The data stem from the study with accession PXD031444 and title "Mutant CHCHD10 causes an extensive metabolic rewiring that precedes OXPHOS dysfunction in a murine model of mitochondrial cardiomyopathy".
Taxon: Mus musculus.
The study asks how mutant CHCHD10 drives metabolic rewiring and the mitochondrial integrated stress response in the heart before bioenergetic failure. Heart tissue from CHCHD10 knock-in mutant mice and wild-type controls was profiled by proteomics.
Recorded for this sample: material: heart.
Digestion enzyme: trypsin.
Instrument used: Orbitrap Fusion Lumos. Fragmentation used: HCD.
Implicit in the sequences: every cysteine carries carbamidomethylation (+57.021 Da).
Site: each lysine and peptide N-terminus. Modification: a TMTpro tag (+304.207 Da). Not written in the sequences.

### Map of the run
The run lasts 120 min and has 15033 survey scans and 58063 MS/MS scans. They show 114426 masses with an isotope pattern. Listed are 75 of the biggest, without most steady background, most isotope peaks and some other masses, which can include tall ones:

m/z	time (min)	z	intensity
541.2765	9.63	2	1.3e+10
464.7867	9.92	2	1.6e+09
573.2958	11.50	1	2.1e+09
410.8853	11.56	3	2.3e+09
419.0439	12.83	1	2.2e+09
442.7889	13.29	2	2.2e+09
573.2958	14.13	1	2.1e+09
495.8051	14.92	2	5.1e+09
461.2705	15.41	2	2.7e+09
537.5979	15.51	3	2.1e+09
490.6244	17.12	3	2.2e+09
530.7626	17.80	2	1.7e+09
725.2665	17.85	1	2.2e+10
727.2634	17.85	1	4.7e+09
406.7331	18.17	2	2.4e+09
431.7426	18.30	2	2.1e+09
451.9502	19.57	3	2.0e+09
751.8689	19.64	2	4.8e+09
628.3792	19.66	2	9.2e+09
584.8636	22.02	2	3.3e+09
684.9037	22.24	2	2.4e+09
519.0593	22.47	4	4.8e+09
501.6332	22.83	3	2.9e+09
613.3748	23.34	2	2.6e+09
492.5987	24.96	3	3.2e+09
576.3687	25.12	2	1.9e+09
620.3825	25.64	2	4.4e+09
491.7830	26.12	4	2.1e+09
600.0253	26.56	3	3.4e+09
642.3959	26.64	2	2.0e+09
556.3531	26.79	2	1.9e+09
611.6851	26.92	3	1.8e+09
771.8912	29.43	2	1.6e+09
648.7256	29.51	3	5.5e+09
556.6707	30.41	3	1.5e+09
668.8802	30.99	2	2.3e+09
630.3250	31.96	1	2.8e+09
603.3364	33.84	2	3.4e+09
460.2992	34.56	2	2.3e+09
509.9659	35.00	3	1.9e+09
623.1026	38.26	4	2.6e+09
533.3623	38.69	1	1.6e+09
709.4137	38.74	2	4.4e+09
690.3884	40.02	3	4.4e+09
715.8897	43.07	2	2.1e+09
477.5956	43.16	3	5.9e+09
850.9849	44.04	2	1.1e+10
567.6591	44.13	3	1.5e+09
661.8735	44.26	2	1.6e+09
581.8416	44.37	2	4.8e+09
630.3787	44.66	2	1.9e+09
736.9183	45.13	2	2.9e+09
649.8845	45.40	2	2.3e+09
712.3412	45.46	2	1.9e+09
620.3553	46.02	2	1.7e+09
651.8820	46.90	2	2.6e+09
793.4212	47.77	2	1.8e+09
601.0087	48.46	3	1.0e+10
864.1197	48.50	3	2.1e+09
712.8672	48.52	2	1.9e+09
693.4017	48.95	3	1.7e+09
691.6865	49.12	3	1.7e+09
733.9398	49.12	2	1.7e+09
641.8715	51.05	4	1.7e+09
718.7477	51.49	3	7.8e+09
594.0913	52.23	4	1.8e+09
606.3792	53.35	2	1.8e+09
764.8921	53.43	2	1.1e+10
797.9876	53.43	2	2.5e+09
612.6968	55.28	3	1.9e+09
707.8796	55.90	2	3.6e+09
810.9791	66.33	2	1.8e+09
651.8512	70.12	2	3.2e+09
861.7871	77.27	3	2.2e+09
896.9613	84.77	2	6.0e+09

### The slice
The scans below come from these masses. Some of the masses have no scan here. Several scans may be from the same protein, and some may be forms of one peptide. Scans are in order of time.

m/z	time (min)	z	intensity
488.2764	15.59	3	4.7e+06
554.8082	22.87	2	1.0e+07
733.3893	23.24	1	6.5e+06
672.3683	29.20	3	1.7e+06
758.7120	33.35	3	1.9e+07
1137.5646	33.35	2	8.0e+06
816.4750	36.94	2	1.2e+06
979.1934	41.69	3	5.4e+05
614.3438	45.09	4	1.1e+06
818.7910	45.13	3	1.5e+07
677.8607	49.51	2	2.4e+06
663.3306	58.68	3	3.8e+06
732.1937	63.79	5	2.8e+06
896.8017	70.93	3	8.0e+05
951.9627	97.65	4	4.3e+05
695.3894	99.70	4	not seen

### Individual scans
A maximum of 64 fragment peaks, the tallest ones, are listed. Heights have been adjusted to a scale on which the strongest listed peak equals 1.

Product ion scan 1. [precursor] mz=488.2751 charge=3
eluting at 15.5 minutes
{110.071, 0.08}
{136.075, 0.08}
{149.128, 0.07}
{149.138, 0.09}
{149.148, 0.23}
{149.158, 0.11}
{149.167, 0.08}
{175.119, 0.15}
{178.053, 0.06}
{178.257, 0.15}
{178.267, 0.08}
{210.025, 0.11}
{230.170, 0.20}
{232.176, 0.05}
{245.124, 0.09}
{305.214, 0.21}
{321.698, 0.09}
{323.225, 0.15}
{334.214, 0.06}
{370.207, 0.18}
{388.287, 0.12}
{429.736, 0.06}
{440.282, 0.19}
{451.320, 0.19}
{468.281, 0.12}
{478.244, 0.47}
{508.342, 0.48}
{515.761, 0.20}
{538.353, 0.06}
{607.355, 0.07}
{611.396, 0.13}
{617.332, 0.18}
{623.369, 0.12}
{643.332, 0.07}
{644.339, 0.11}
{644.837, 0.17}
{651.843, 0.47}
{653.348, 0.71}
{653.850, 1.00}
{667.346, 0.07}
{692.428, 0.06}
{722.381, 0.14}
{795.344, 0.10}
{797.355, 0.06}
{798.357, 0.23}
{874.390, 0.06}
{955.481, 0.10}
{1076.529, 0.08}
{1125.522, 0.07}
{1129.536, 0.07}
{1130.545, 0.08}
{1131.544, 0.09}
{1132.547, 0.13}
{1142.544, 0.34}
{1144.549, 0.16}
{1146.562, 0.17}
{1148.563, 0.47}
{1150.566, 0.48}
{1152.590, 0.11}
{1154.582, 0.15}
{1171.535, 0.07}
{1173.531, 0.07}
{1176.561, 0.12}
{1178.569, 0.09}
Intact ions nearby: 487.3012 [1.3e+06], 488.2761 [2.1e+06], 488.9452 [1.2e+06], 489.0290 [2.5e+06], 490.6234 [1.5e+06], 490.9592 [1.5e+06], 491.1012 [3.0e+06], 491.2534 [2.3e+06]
ID: YRDTDGK, probability 0.99
From: 6-phosphogluconate dehydrogenase, decarboxylating (Pgd, Q9DCD0)
Annotated peaks: 508.34 y2; 478.24 b5^2; 305.21 tag ion; 440.28 a1; 451.32 y1; 370.21 b3^2; 722.38 b3-17; 623.37 y3; 468.28 b1; 955.48 b5; 136.08 Y immonium; 607.36 b2-17

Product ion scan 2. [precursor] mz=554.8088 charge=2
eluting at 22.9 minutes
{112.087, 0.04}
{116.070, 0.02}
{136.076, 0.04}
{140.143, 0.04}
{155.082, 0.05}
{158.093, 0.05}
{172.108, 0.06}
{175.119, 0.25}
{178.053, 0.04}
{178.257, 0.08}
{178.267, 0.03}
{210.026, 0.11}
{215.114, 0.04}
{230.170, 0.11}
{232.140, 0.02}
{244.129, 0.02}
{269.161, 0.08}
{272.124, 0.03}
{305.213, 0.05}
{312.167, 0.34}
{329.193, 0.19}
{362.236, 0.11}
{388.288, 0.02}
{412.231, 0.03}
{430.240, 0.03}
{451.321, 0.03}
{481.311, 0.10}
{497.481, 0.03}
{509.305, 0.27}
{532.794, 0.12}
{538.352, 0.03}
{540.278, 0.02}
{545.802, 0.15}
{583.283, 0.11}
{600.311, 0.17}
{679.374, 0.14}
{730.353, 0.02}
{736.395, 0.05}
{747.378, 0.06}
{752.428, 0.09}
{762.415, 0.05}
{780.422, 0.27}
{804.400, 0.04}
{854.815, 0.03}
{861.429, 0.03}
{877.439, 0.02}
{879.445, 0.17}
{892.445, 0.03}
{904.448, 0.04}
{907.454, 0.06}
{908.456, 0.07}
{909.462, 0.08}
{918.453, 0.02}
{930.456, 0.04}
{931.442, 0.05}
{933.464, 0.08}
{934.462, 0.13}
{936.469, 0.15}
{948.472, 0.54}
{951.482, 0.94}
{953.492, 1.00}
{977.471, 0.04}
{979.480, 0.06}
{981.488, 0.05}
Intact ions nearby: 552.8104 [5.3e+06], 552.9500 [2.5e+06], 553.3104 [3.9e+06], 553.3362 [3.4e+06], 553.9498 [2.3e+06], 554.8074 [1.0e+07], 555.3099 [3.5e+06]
ID: GFRDPGR, probability 0.60; something unlisted, probability 0.40
From: T-box transcription factor TBX22 (Tbx22, Q8K402), if the peptide is right
Annotated peaks: 312.17 y3-17; 509.31 b2; 175.12 y1; 329.19 y3; 545.80 prec-18^2; 362.24 b1; 481.31 a2; 762.42 b4-18; 158.09 y1-17; 305.21 tag ion; 215.11 y2-17; 112.09 R-17 immonium; 430.24 b5-18^2; 232.14 y2

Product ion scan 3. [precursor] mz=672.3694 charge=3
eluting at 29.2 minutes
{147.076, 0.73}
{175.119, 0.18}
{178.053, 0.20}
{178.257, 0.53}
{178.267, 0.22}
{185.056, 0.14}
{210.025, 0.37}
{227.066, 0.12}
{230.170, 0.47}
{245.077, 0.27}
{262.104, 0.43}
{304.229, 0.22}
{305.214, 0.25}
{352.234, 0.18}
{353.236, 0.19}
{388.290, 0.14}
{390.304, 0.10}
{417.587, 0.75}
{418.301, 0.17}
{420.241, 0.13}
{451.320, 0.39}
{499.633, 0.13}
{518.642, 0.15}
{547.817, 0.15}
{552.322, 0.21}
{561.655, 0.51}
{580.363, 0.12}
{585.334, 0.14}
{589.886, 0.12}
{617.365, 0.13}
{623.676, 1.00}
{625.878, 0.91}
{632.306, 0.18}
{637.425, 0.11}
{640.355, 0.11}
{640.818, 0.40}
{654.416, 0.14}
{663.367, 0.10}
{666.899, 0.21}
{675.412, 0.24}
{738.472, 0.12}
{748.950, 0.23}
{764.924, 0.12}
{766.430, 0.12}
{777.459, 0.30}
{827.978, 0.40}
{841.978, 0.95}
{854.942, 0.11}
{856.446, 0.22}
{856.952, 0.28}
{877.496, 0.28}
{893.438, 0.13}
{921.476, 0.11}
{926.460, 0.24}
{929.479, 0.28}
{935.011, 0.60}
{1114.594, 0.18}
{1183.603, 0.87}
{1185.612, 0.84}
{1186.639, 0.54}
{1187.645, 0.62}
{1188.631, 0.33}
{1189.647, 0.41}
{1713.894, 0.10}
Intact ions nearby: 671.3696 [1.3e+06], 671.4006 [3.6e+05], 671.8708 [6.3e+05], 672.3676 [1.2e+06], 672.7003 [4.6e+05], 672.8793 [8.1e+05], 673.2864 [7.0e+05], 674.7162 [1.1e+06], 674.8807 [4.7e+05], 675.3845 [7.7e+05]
ID: RKQNDVFGEADQ, probability 0.99
From: Rab GDP dissociation inhibitor alpha (Gdi1, P50396)
Annotated peaks: 841.98 b9^2; 625.88 b5^2; 147.08 y1; 935.01 b11^2; 262.10 y2; 777.46 b8^2; 877.50 b10^2; 245.08 y2-17; 305.21 tag ion; 675.41 b6^2; 748.95 b7^2; 666.90 b6-17^2; 617.37 b5-17^2

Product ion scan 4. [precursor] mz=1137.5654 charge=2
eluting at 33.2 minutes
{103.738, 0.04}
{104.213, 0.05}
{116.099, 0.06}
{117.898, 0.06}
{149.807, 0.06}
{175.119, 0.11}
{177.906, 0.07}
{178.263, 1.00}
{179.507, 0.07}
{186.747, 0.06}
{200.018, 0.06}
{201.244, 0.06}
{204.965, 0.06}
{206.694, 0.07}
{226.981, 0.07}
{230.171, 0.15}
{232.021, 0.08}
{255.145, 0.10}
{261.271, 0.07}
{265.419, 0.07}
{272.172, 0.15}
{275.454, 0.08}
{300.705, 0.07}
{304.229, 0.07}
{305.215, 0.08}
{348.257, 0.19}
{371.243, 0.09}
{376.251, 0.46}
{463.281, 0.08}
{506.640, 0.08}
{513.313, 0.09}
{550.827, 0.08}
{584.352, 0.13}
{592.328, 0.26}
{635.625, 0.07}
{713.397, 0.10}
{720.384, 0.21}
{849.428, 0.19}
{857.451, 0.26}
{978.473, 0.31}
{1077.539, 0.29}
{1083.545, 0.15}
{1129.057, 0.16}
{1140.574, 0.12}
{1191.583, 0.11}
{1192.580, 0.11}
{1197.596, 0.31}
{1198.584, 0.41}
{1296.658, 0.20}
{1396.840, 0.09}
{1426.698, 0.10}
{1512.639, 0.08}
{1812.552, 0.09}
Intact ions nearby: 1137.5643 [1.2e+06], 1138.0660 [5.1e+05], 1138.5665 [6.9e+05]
ID: ASEQEEVGGPEGSEALQPR, probability 0.99
From: Nucleolar protein 3 (Nol3, Q9D1X0)
Annotated peaks: 376.25 b1; 1197.60 y12; 978.47 b6; 1077.54 b7; 857.45 y8; 592.33 b3; 720.38 b4; 1296.66 y13; 348.26 a1; 849.43 b5; 1129.06 prec-17^2; 1083.55 y10; 272.17 y2; 584.35 y5; 1140.57 y11; 175.12 y1; 1192.58 b9 iso1; 1191.58 b9; 713.40 y6; 255.15 y2-17; 513.31 y4; 305.22 tag ion; 463.28 b2

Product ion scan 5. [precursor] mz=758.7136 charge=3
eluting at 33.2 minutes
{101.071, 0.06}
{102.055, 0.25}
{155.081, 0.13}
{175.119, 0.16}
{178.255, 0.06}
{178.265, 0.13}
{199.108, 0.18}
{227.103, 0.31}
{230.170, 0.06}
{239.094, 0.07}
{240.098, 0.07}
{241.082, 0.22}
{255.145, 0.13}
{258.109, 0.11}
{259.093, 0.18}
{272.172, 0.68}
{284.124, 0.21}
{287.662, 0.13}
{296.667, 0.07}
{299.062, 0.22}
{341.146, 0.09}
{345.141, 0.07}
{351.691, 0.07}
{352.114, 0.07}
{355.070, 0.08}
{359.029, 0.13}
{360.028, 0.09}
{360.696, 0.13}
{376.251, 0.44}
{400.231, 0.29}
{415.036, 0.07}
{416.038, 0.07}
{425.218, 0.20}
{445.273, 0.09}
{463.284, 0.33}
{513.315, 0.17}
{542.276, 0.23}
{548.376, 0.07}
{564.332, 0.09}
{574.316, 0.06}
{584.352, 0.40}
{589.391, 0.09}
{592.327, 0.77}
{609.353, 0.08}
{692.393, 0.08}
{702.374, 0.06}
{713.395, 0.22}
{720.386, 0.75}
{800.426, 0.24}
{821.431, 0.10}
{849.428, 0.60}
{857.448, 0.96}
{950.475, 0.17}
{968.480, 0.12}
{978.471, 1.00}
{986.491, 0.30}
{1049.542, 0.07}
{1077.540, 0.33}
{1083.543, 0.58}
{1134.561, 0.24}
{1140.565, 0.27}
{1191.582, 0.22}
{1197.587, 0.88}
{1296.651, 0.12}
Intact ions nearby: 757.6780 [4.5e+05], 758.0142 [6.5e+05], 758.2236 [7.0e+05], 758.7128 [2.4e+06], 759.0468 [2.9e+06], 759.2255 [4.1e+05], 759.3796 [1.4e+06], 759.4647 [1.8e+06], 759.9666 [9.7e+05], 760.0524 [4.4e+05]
Same neutral mass as scan 4, at another charge and at about the same time. The peaks in common include scan 4's y4, y5, y6, y8, y10, y11, y12 and y13.
ID: ASEQEEVGGPEGSEALQPR, probability 0.99
From: Nucleolar protein 3 (Nol3, Q9D1X0)
Annotated peaks: 978.47 b6; 857.45 y8; 1197.59 y12; 592.33 b3; 720.39 b4; 272.17 y2; 849.43 b5; 1083.54 y10; 376.25 b1; 584.35 y5; 1077.54 b7; 463.28 b2; 227.10 int. PE; 986.49 y9; 400.23 y3; 1140.57 y11; 102.06 E immonium; 1134.56 b8; 800.43 y7; 542.28 y10^2; 1191.58 b9; 713.40 y6; 241.08 int. EE-18; 284.12 int. GPE; 259.09 int. EE; 199.11 int. PE-28; 513.32 y4; 950.48 a6; 175.12 y1; 255.15 y2-17; 155.08 int. GP; 968.48 y9-18; 1296.65 y13; 258.11 int. EQ; 821.43 a5; 341.15 int. GGPE; 564.33 a3; 445.27 b2-18; 692.39 a4; 1049.54 a7; 240.10 int. EQ-18; 345.14 int. SEQ; 574.32 b3-18; 702.37 b4-18; 101.07 Q immonium

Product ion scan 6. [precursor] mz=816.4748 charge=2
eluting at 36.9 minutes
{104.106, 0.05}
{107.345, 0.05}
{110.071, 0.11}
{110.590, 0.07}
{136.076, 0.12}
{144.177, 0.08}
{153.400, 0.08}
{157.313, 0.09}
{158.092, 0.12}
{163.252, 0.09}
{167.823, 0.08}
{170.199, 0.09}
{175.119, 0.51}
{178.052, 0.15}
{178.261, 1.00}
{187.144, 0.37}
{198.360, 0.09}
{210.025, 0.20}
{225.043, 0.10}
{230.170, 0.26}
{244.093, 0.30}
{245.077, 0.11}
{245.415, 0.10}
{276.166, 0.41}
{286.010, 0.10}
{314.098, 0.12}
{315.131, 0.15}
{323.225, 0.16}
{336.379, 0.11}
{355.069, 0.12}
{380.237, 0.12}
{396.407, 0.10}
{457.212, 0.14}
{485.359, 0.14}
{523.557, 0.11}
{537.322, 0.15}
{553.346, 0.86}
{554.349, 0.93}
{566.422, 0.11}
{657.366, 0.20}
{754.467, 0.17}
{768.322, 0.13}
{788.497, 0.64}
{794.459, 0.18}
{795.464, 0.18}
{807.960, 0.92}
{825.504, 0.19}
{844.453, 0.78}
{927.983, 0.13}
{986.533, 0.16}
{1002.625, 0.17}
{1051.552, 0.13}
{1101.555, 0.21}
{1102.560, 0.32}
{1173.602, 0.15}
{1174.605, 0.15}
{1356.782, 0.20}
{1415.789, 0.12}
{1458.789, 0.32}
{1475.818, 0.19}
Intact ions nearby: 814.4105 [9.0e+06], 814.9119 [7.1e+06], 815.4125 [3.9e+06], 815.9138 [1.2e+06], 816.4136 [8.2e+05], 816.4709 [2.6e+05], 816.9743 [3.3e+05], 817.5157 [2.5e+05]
ID: RLVDTLPQETR, probability 0.90
From: Uteroglobin (Scgb1a1, Q06318)
Annotated peaks: 807.96 prec-17^2; 844.45 y7; 788.50 b4; 175.12 y1; 276.17 y2; 1356.78 b9; 1002.63 b6; 158.09 y1-17

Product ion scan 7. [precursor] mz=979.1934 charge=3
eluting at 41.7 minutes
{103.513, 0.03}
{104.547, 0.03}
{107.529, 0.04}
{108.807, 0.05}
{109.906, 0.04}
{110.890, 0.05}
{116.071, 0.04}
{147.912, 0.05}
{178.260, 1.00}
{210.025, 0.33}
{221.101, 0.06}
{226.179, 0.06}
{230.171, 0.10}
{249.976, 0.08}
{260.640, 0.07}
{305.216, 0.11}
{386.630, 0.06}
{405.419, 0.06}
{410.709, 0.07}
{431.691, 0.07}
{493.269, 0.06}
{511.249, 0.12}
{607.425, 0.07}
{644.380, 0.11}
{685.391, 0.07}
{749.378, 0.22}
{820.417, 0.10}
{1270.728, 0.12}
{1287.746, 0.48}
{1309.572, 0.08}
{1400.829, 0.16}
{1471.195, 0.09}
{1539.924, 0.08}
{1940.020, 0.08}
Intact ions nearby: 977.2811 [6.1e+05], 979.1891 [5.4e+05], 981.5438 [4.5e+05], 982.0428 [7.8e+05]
ID: NTNDANSCQIIIPQNQVNRK, probability 0.90
From: Rab GDP dissociation inhibitor alpha (Gdi1, P50396) (or a close relative)
Annotated peaks: 1287.75 y8; 749.38 b4; 1400.83 y9; 1270.73 y8-17; 305.22 tag ion; 644.38 y8^2; 820.42 b5; 1309.57 b9; 607.43 y2

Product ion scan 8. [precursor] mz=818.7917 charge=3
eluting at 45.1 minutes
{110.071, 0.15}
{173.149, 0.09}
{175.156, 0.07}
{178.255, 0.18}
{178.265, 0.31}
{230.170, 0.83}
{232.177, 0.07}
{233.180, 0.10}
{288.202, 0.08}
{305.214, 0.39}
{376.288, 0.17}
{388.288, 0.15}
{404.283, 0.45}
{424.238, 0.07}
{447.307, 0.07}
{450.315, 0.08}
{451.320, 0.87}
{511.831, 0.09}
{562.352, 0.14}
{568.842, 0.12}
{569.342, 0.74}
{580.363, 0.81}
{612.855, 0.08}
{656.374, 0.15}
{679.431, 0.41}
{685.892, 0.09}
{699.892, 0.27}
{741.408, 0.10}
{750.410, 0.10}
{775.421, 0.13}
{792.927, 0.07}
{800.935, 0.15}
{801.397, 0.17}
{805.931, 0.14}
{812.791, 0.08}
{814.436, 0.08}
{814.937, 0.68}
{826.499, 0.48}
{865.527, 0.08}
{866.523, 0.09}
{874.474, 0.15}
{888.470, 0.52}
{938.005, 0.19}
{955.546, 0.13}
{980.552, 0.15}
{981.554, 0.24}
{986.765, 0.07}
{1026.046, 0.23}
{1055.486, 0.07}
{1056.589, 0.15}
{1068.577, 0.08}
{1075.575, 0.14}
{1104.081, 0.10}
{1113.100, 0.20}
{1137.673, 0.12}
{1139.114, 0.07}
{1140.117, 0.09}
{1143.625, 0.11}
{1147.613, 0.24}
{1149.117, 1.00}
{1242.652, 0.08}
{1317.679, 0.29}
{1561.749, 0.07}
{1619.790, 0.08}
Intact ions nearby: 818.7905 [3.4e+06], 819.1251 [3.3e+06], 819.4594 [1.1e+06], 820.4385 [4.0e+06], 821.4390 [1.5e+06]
ID: VGKEDSSSTEFVEK, probability 0.99
From: Sorting nexin-2 (Snx2, Q9CWK8)
Annotated peaks: 451.32 y1; 580.36 y2; 569.34 b5^2; 814.94 b10^2; 888.47 b11^2; 826.50 y4; 404.28 b1; 679.43 y3; 305.21 tag ion; 1317.68 y9; 699.89 b8^2; 1026.05 y13^2; 938.01 b12^2; 376.29 a1; 656.37 b7^2; 1056.59 y6; 562.35 y2-18; 805.93 b10-18^2; 955.55 y5; 1137.67 b5; 1143.63 y7; 741.41 b9-18^2; 750.41 b9^2; 511.83 b4^2; 812.79 prec-18^3; 612.86 b6^2; 447.31 b3^2; 1561.75 y11

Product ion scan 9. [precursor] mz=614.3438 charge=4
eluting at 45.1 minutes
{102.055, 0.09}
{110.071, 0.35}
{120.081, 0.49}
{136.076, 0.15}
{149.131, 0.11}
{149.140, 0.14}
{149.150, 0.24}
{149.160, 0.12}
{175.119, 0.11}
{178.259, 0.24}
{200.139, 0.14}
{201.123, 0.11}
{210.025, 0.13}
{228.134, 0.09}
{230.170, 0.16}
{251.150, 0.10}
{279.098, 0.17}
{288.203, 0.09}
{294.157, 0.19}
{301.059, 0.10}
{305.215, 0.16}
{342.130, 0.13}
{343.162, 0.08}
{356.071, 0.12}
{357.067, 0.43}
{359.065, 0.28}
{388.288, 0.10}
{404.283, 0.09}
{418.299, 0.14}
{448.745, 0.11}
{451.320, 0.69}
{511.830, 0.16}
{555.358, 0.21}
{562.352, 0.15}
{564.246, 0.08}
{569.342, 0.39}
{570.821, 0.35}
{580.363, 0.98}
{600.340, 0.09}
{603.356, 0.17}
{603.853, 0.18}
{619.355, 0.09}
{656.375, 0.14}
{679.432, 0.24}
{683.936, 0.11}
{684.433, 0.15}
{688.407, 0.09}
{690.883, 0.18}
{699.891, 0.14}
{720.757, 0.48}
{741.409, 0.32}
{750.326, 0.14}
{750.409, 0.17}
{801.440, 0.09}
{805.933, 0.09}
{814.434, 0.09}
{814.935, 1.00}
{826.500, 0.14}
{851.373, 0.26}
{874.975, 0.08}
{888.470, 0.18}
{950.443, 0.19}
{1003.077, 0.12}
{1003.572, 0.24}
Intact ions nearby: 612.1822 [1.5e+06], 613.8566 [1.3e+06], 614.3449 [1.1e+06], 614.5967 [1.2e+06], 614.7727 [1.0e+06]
Same neutral mass as scan 8, at another charge and at about the same time. The peaks in common include that scan's b8^2, b9^2, b10^2, b11^2, y1, y2, y3 and y4.
ID: VGKEDSSSTEFVEK, probability 0.99
From: Sorting nexin-2 (Snx2, Q9CWK8)
Annotated peaks: 814.94 b10^2; 580.36 y2; 451.32 y1; 120.08 F immonium; 569.34 b5^2; 741.41 b9-18^2; 679.43 y3; 690.88 b8-18^2; 888.47 b11^2; 603.85 b6-18^2; 750.41 b9^2; 511.83 b4^2; 305.22 tag ion; 562.35 y2-18; 656.38 b7^2; 699.89 b8^2; 826.50 y4; 805.93 b10-18^2; 404.28 b1; 102.06 E immonium

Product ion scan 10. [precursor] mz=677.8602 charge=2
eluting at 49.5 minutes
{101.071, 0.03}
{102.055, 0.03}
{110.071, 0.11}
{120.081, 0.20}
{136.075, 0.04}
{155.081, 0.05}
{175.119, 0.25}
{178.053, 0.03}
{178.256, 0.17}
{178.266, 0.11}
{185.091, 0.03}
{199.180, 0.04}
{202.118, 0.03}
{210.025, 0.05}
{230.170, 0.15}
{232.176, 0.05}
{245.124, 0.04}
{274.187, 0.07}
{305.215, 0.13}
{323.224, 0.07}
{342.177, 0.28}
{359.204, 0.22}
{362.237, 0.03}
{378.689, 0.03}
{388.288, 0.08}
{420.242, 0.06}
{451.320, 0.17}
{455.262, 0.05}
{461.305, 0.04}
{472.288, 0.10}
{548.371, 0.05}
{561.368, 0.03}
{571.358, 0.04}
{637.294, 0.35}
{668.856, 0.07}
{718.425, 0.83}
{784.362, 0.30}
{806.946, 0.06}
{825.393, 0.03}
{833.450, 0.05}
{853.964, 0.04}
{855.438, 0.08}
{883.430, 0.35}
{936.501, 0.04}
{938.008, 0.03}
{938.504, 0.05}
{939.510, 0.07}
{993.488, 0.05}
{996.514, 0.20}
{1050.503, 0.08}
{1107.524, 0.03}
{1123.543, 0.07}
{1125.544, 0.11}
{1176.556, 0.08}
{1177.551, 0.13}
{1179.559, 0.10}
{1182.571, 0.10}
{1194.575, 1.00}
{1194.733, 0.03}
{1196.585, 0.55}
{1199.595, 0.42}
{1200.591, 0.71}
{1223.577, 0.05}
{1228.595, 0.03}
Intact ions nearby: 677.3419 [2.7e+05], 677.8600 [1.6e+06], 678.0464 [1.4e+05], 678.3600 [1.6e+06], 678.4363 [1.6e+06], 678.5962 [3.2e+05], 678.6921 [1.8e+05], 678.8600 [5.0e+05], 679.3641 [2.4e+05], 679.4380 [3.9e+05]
ID: GCDFVLPSR, probability 0.99
From: Protein phosphatase 2, regulatory subunit B'', alpha (Ppp2r3a, G3X9E8)
Annotated peaks: 718.43 y6; 883.43 b5; 637.29 b3; 784.36 b4; 342.18 y3-17; 175.12 y1; 359.20 y3; 120.08 F immonium; 996.51 b6; 305.22 tag ion; 472.29 y4; 855.44 a5; 668.86 prec-18^2; 455.26 y4-17; 993.49 y8; 833.45 y7; 571.36 y5; 245.12 y2-17; 362.24 b1

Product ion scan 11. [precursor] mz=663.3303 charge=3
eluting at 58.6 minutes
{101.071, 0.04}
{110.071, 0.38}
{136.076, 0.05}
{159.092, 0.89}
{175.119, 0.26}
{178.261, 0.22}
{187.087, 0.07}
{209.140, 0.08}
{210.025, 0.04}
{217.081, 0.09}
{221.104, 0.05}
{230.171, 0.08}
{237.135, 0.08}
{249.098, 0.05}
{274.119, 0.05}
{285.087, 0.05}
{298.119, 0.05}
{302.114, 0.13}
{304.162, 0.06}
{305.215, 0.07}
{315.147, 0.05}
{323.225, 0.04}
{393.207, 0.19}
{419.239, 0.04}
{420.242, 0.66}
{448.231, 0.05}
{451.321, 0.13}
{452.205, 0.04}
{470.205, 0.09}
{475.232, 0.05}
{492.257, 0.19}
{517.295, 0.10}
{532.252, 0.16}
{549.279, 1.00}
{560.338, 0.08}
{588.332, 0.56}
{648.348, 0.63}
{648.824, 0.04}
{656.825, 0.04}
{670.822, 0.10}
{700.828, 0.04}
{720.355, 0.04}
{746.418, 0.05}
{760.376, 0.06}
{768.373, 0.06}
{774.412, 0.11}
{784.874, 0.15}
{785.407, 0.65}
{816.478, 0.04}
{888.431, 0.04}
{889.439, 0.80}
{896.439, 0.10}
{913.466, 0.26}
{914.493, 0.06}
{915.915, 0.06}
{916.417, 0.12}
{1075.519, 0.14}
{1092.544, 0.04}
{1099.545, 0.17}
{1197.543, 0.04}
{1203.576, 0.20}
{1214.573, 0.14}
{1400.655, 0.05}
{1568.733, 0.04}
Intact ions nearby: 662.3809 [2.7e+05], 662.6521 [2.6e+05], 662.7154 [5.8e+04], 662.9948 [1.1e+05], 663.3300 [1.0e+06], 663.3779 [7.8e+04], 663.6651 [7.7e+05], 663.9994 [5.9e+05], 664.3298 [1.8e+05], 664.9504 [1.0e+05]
ID: DPAWDWQHVGPGYR, probability 0.99
From: Nucleolar protein 3 (Nol3, Q9D1X0)
Annotated peaks: 549.28 y5; 159.09 W immonium; 889.44 b5; 420.24 b1; 785.41 y7; 648.35 y6; 588.33 b3; 110.07 H immonium; 913.47 y8; 175.12 y1; 1203.58 b7; 492.26 y4; 393.21 y7^2; 1099.55 y9; 532.25 y5-17; 784.87 y13^2; 1214.57 y10; 1075.52 b6; 302.11 int. WD; 774.41 b4; 670.82 b8^2; 517.30 b2; 896.44 y8-17; 470.21 int. PAWD; 237.14 int. HV; 209.14 int. HV-28; 560.34 a3; 305.22 tag ion; 768.37 y7-17; 315.15 int. WQ; 475.23 y4-17; 274.12 int. WD-28; 746.42 a4; 136.08 Y immonium; 1400.66 y11; 720.36 b9^2; 101.07 Q immonium; 1568.73 y13; 1197.54 y10-17; 452.21 int. WQH; 700.83 y11^2

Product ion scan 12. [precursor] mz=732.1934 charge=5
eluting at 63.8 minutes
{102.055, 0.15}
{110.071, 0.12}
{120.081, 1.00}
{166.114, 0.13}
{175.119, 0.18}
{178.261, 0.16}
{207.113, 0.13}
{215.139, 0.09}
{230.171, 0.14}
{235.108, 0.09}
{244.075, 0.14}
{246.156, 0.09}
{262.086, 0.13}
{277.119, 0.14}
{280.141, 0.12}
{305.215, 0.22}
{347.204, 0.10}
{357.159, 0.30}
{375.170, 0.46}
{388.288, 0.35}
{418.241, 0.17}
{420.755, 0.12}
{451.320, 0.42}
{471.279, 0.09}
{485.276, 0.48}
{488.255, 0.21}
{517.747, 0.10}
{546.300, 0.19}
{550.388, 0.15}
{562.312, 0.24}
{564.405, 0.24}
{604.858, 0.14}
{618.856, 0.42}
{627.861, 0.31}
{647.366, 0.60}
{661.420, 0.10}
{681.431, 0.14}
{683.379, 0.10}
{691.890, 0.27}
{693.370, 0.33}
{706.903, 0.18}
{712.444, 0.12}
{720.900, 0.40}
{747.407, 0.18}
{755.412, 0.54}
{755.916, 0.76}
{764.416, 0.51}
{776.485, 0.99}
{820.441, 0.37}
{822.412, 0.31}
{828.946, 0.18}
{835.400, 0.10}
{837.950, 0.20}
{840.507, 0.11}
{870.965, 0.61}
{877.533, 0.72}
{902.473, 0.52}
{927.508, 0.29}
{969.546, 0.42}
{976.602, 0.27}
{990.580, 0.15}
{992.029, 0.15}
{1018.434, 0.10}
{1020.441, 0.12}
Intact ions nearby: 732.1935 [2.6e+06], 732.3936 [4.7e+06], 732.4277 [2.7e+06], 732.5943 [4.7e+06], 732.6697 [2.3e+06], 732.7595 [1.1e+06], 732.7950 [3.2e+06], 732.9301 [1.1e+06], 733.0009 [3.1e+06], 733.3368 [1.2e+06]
ID: unknown

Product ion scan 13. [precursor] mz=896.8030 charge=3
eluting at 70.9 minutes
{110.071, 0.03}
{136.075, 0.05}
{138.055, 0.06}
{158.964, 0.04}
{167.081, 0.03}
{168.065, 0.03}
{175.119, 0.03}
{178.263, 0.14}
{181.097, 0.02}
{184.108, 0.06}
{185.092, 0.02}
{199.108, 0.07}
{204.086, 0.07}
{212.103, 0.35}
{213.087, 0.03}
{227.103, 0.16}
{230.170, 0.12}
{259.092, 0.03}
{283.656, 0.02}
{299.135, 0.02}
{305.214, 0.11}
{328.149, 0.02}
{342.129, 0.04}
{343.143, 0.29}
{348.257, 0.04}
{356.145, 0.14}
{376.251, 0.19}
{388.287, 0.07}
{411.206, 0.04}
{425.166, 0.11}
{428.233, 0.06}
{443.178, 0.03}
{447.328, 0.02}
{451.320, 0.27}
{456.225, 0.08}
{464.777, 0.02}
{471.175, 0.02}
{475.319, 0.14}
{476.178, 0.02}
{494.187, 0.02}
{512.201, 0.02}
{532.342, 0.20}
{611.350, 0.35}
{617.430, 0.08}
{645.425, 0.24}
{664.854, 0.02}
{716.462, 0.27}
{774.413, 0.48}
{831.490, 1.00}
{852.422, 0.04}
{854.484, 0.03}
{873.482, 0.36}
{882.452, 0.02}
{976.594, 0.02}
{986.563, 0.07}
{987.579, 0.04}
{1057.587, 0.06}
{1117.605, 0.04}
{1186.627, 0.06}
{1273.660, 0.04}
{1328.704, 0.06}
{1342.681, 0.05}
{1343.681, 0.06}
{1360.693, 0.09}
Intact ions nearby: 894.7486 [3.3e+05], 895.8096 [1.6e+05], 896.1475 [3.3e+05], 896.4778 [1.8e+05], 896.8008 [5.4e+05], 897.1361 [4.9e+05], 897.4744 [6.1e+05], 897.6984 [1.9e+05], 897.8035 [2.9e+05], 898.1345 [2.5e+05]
ID: AVGIADPEESSPNMIVYCK, probability 0.99
From: Regulator of G-protein signaling 6 (Rgs6, Q9Z2H2)
Annotated peaks: 831.49 b6; 774.41 y3; 873.48 y4; 611.35 y2; 212.10 int. PN; 343.14 int. PNM; 451.32 y1; 716.46 b5; 645.43 b4; 532.34 b3; 376.25 b1; 227.10 int. PE; 356.15 int. PEE; 475.32 b2; 305.21 tag ion; 1360.69 b11; 456.23 int. PNMI; 617.43 a4; 986.56 y5; 199.11 int. PE-28; 1057.59 b8; 1343.68 b11-18 iso1; 1186.63 b9; 184.11 int. PN-28; 1328.70 y8; 1342.68 b11-18; 136.08 Y immonium; 1273.66 b10; 348.26 a1; 342.13 int. DPE; 1117.61 y6; 213.09 int. DP; 167.08 int. SP-18; 259.09 int. EE; 443.18 int. PEES; 471.18 int. DPEE; 299.14 int. SPN; 447.33 a2; 664.85 y8^2; 185.09 int. SP

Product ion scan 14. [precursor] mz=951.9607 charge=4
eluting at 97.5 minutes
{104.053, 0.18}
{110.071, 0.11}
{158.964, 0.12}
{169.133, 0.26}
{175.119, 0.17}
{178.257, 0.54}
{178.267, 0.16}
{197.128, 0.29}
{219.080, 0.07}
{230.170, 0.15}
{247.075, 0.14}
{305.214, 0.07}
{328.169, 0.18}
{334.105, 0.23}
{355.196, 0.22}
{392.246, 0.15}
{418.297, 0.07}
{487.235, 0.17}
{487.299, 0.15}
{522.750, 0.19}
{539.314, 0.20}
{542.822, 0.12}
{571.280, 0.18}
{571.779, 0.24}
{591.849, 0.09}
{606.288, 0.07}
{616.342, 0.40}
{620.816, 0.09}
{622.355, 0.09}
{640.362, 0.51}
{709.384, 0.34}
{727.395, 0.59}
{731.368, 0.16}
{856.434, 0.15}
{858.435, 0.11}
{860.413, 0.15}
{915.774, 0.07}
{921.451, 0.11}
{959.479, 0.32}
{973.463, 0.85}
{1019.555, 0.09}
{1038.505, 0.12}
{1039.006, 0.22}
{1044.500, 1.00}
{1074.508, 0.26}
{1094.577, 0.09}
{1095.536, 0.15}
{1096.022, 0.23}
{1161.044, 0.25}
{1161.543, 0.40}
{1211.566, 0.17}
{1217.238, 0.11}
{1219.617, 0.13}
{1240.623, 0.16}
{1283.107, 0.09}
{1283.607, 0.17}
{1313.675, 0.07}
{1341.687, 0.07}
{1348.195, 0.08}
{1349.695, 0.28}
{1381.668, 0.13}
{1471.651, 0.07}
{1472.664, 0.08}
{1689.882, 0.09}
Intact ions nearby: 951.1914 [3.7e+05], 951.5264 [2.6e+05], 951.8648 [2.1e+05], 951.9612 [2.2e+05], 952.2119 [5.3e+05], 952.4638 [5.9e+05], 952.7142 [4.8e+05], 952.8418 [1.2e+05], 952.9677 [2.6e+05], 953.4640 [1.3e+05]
ID: SFTSMDAPVMIMNGKDEMHDVEDELAQR, probability 0.99
From: Gamma-adducin (Add3, Q9QYB5)
Annotated peaks: 1044.50 b7; 973.46 b6; 727.40 b4; 640.36 b3; 1161.54 y17^2 iso1; 616.34 y5; 709.38 b4-18; 959.48 y8; 197.13 int. PV; 169.13 int. PV-28; 1074.51 y9; 1161.04 y17^2; 334.11 int. SMD; 1039.01 y15^2 iso1; 539.31 b2; 104.05 M immonium; 328.17 int. PVM; 1211.57 y10; 175.12 y1; 1283.61 y19^2 iso1; 1240.62 b9; 731.37 y6; 487.30 y4; 392.25 b1; 860.41 y7; 247.08 int. MD; 1038.51 y15^2; 110.07 H immonium; 858.44 b5; 1283.11 y19^2; 622.36 b3-18; 1472.66 y12 iso1; 305.21 tag ion; 219.08 int. SM; 606.29 y10^2; 1471.65 y12

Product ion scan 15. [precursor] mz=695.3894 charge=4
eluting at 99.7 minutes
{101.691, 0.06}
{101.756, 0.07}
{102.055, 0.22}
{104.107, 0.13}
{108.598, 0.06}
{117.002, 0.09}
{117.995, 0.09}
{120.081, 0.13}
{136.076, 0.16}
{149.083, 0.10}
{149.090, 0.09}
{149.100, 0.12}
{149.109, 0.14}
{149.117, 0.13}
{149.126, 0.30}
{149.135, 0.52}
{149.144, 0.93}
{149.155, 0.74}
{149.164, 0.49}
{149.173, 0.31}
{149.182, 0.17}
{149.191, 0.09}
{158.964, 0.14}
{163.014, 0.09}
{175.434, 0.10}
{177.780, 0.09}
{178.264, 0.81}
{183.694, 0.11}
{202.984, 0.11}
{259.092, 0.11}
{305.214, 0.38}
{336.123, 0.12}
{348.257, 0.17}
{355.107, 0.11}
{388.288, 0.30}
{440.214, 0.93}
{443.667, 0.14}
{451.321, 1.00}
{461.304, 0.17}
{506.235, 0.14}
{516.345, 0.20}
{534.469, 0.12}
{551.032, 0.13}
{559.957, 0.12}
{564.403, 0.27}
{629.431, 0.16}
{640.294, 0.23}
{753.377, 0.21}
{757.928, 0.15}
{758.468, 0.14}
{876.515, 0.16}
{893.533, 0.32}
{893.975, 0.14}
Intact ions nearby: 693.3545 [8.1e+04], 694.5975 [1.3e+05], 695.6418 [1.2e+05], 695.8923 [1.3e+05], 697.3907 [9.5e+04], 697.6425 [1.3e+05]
ID: no reliable match

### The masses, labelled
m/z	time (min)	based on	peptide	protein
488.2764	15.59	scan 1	YRDTDGK	Pgd
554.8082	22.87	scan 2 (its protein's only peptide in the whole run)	GFRDPGR (uncertain)	Tbx22, if the peptide is right (rests on one peptide)
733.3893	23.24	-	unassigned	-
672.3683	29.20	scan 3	RKQNDVFGEADQ	Gdi1
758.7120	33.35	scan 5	ASEQEEVGGPEGSEALQPR	Nol3
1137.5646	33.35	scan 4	ASEQEEVGGPEGSEALQPR	Nol3
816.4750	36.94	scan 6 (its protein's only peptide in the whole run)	RLVDTLPQETR	Scgb1a1 (rests on one peptide)
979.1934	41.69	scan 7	NTNDANSCQIIIPQNQVNRK	Gdi1 (or a close relative)
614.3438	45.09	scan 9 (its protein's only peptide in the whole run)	VGKEDSSSTEFVEK	Snx2 (rests on one peptide)
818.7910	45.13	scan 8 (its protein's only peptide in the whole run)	VGKEDSSSTEFVEK	Snx2 (rests on one peptide)
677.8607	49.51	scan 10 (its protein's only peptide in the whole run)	GCDFVLPSR	Ppp2r3a (rests on one peptide)
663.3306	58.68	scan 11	DPAWDWQHVGPGYR	Nol3
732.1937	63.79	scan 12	unassigned	-
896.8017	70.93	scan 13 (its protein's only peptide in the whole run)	AVGIADPEESSPNMIVYCK	Rgs6 (rests on one peptide)
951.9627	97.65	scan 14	SFTSMDAPVMIMNGKDEMHDVEDELAQR	Add3
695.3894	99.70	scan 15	unassigned	-

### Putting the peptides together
- Scans 3 and 7: 2 peptides of Rab GDP dissociation inhibitor alpha (Gdi1, P50396). These scans cover residues 310-329 and 436-447 of its 447 residues. 1 of the peptides could also come from a close relative.
- Scans 4, 5 and 11: 2 peptides of Nucleolar protein 3 (Nol3, Q9D1X0). These scans cover residues 88-101 and 130-148 of its 220 residues.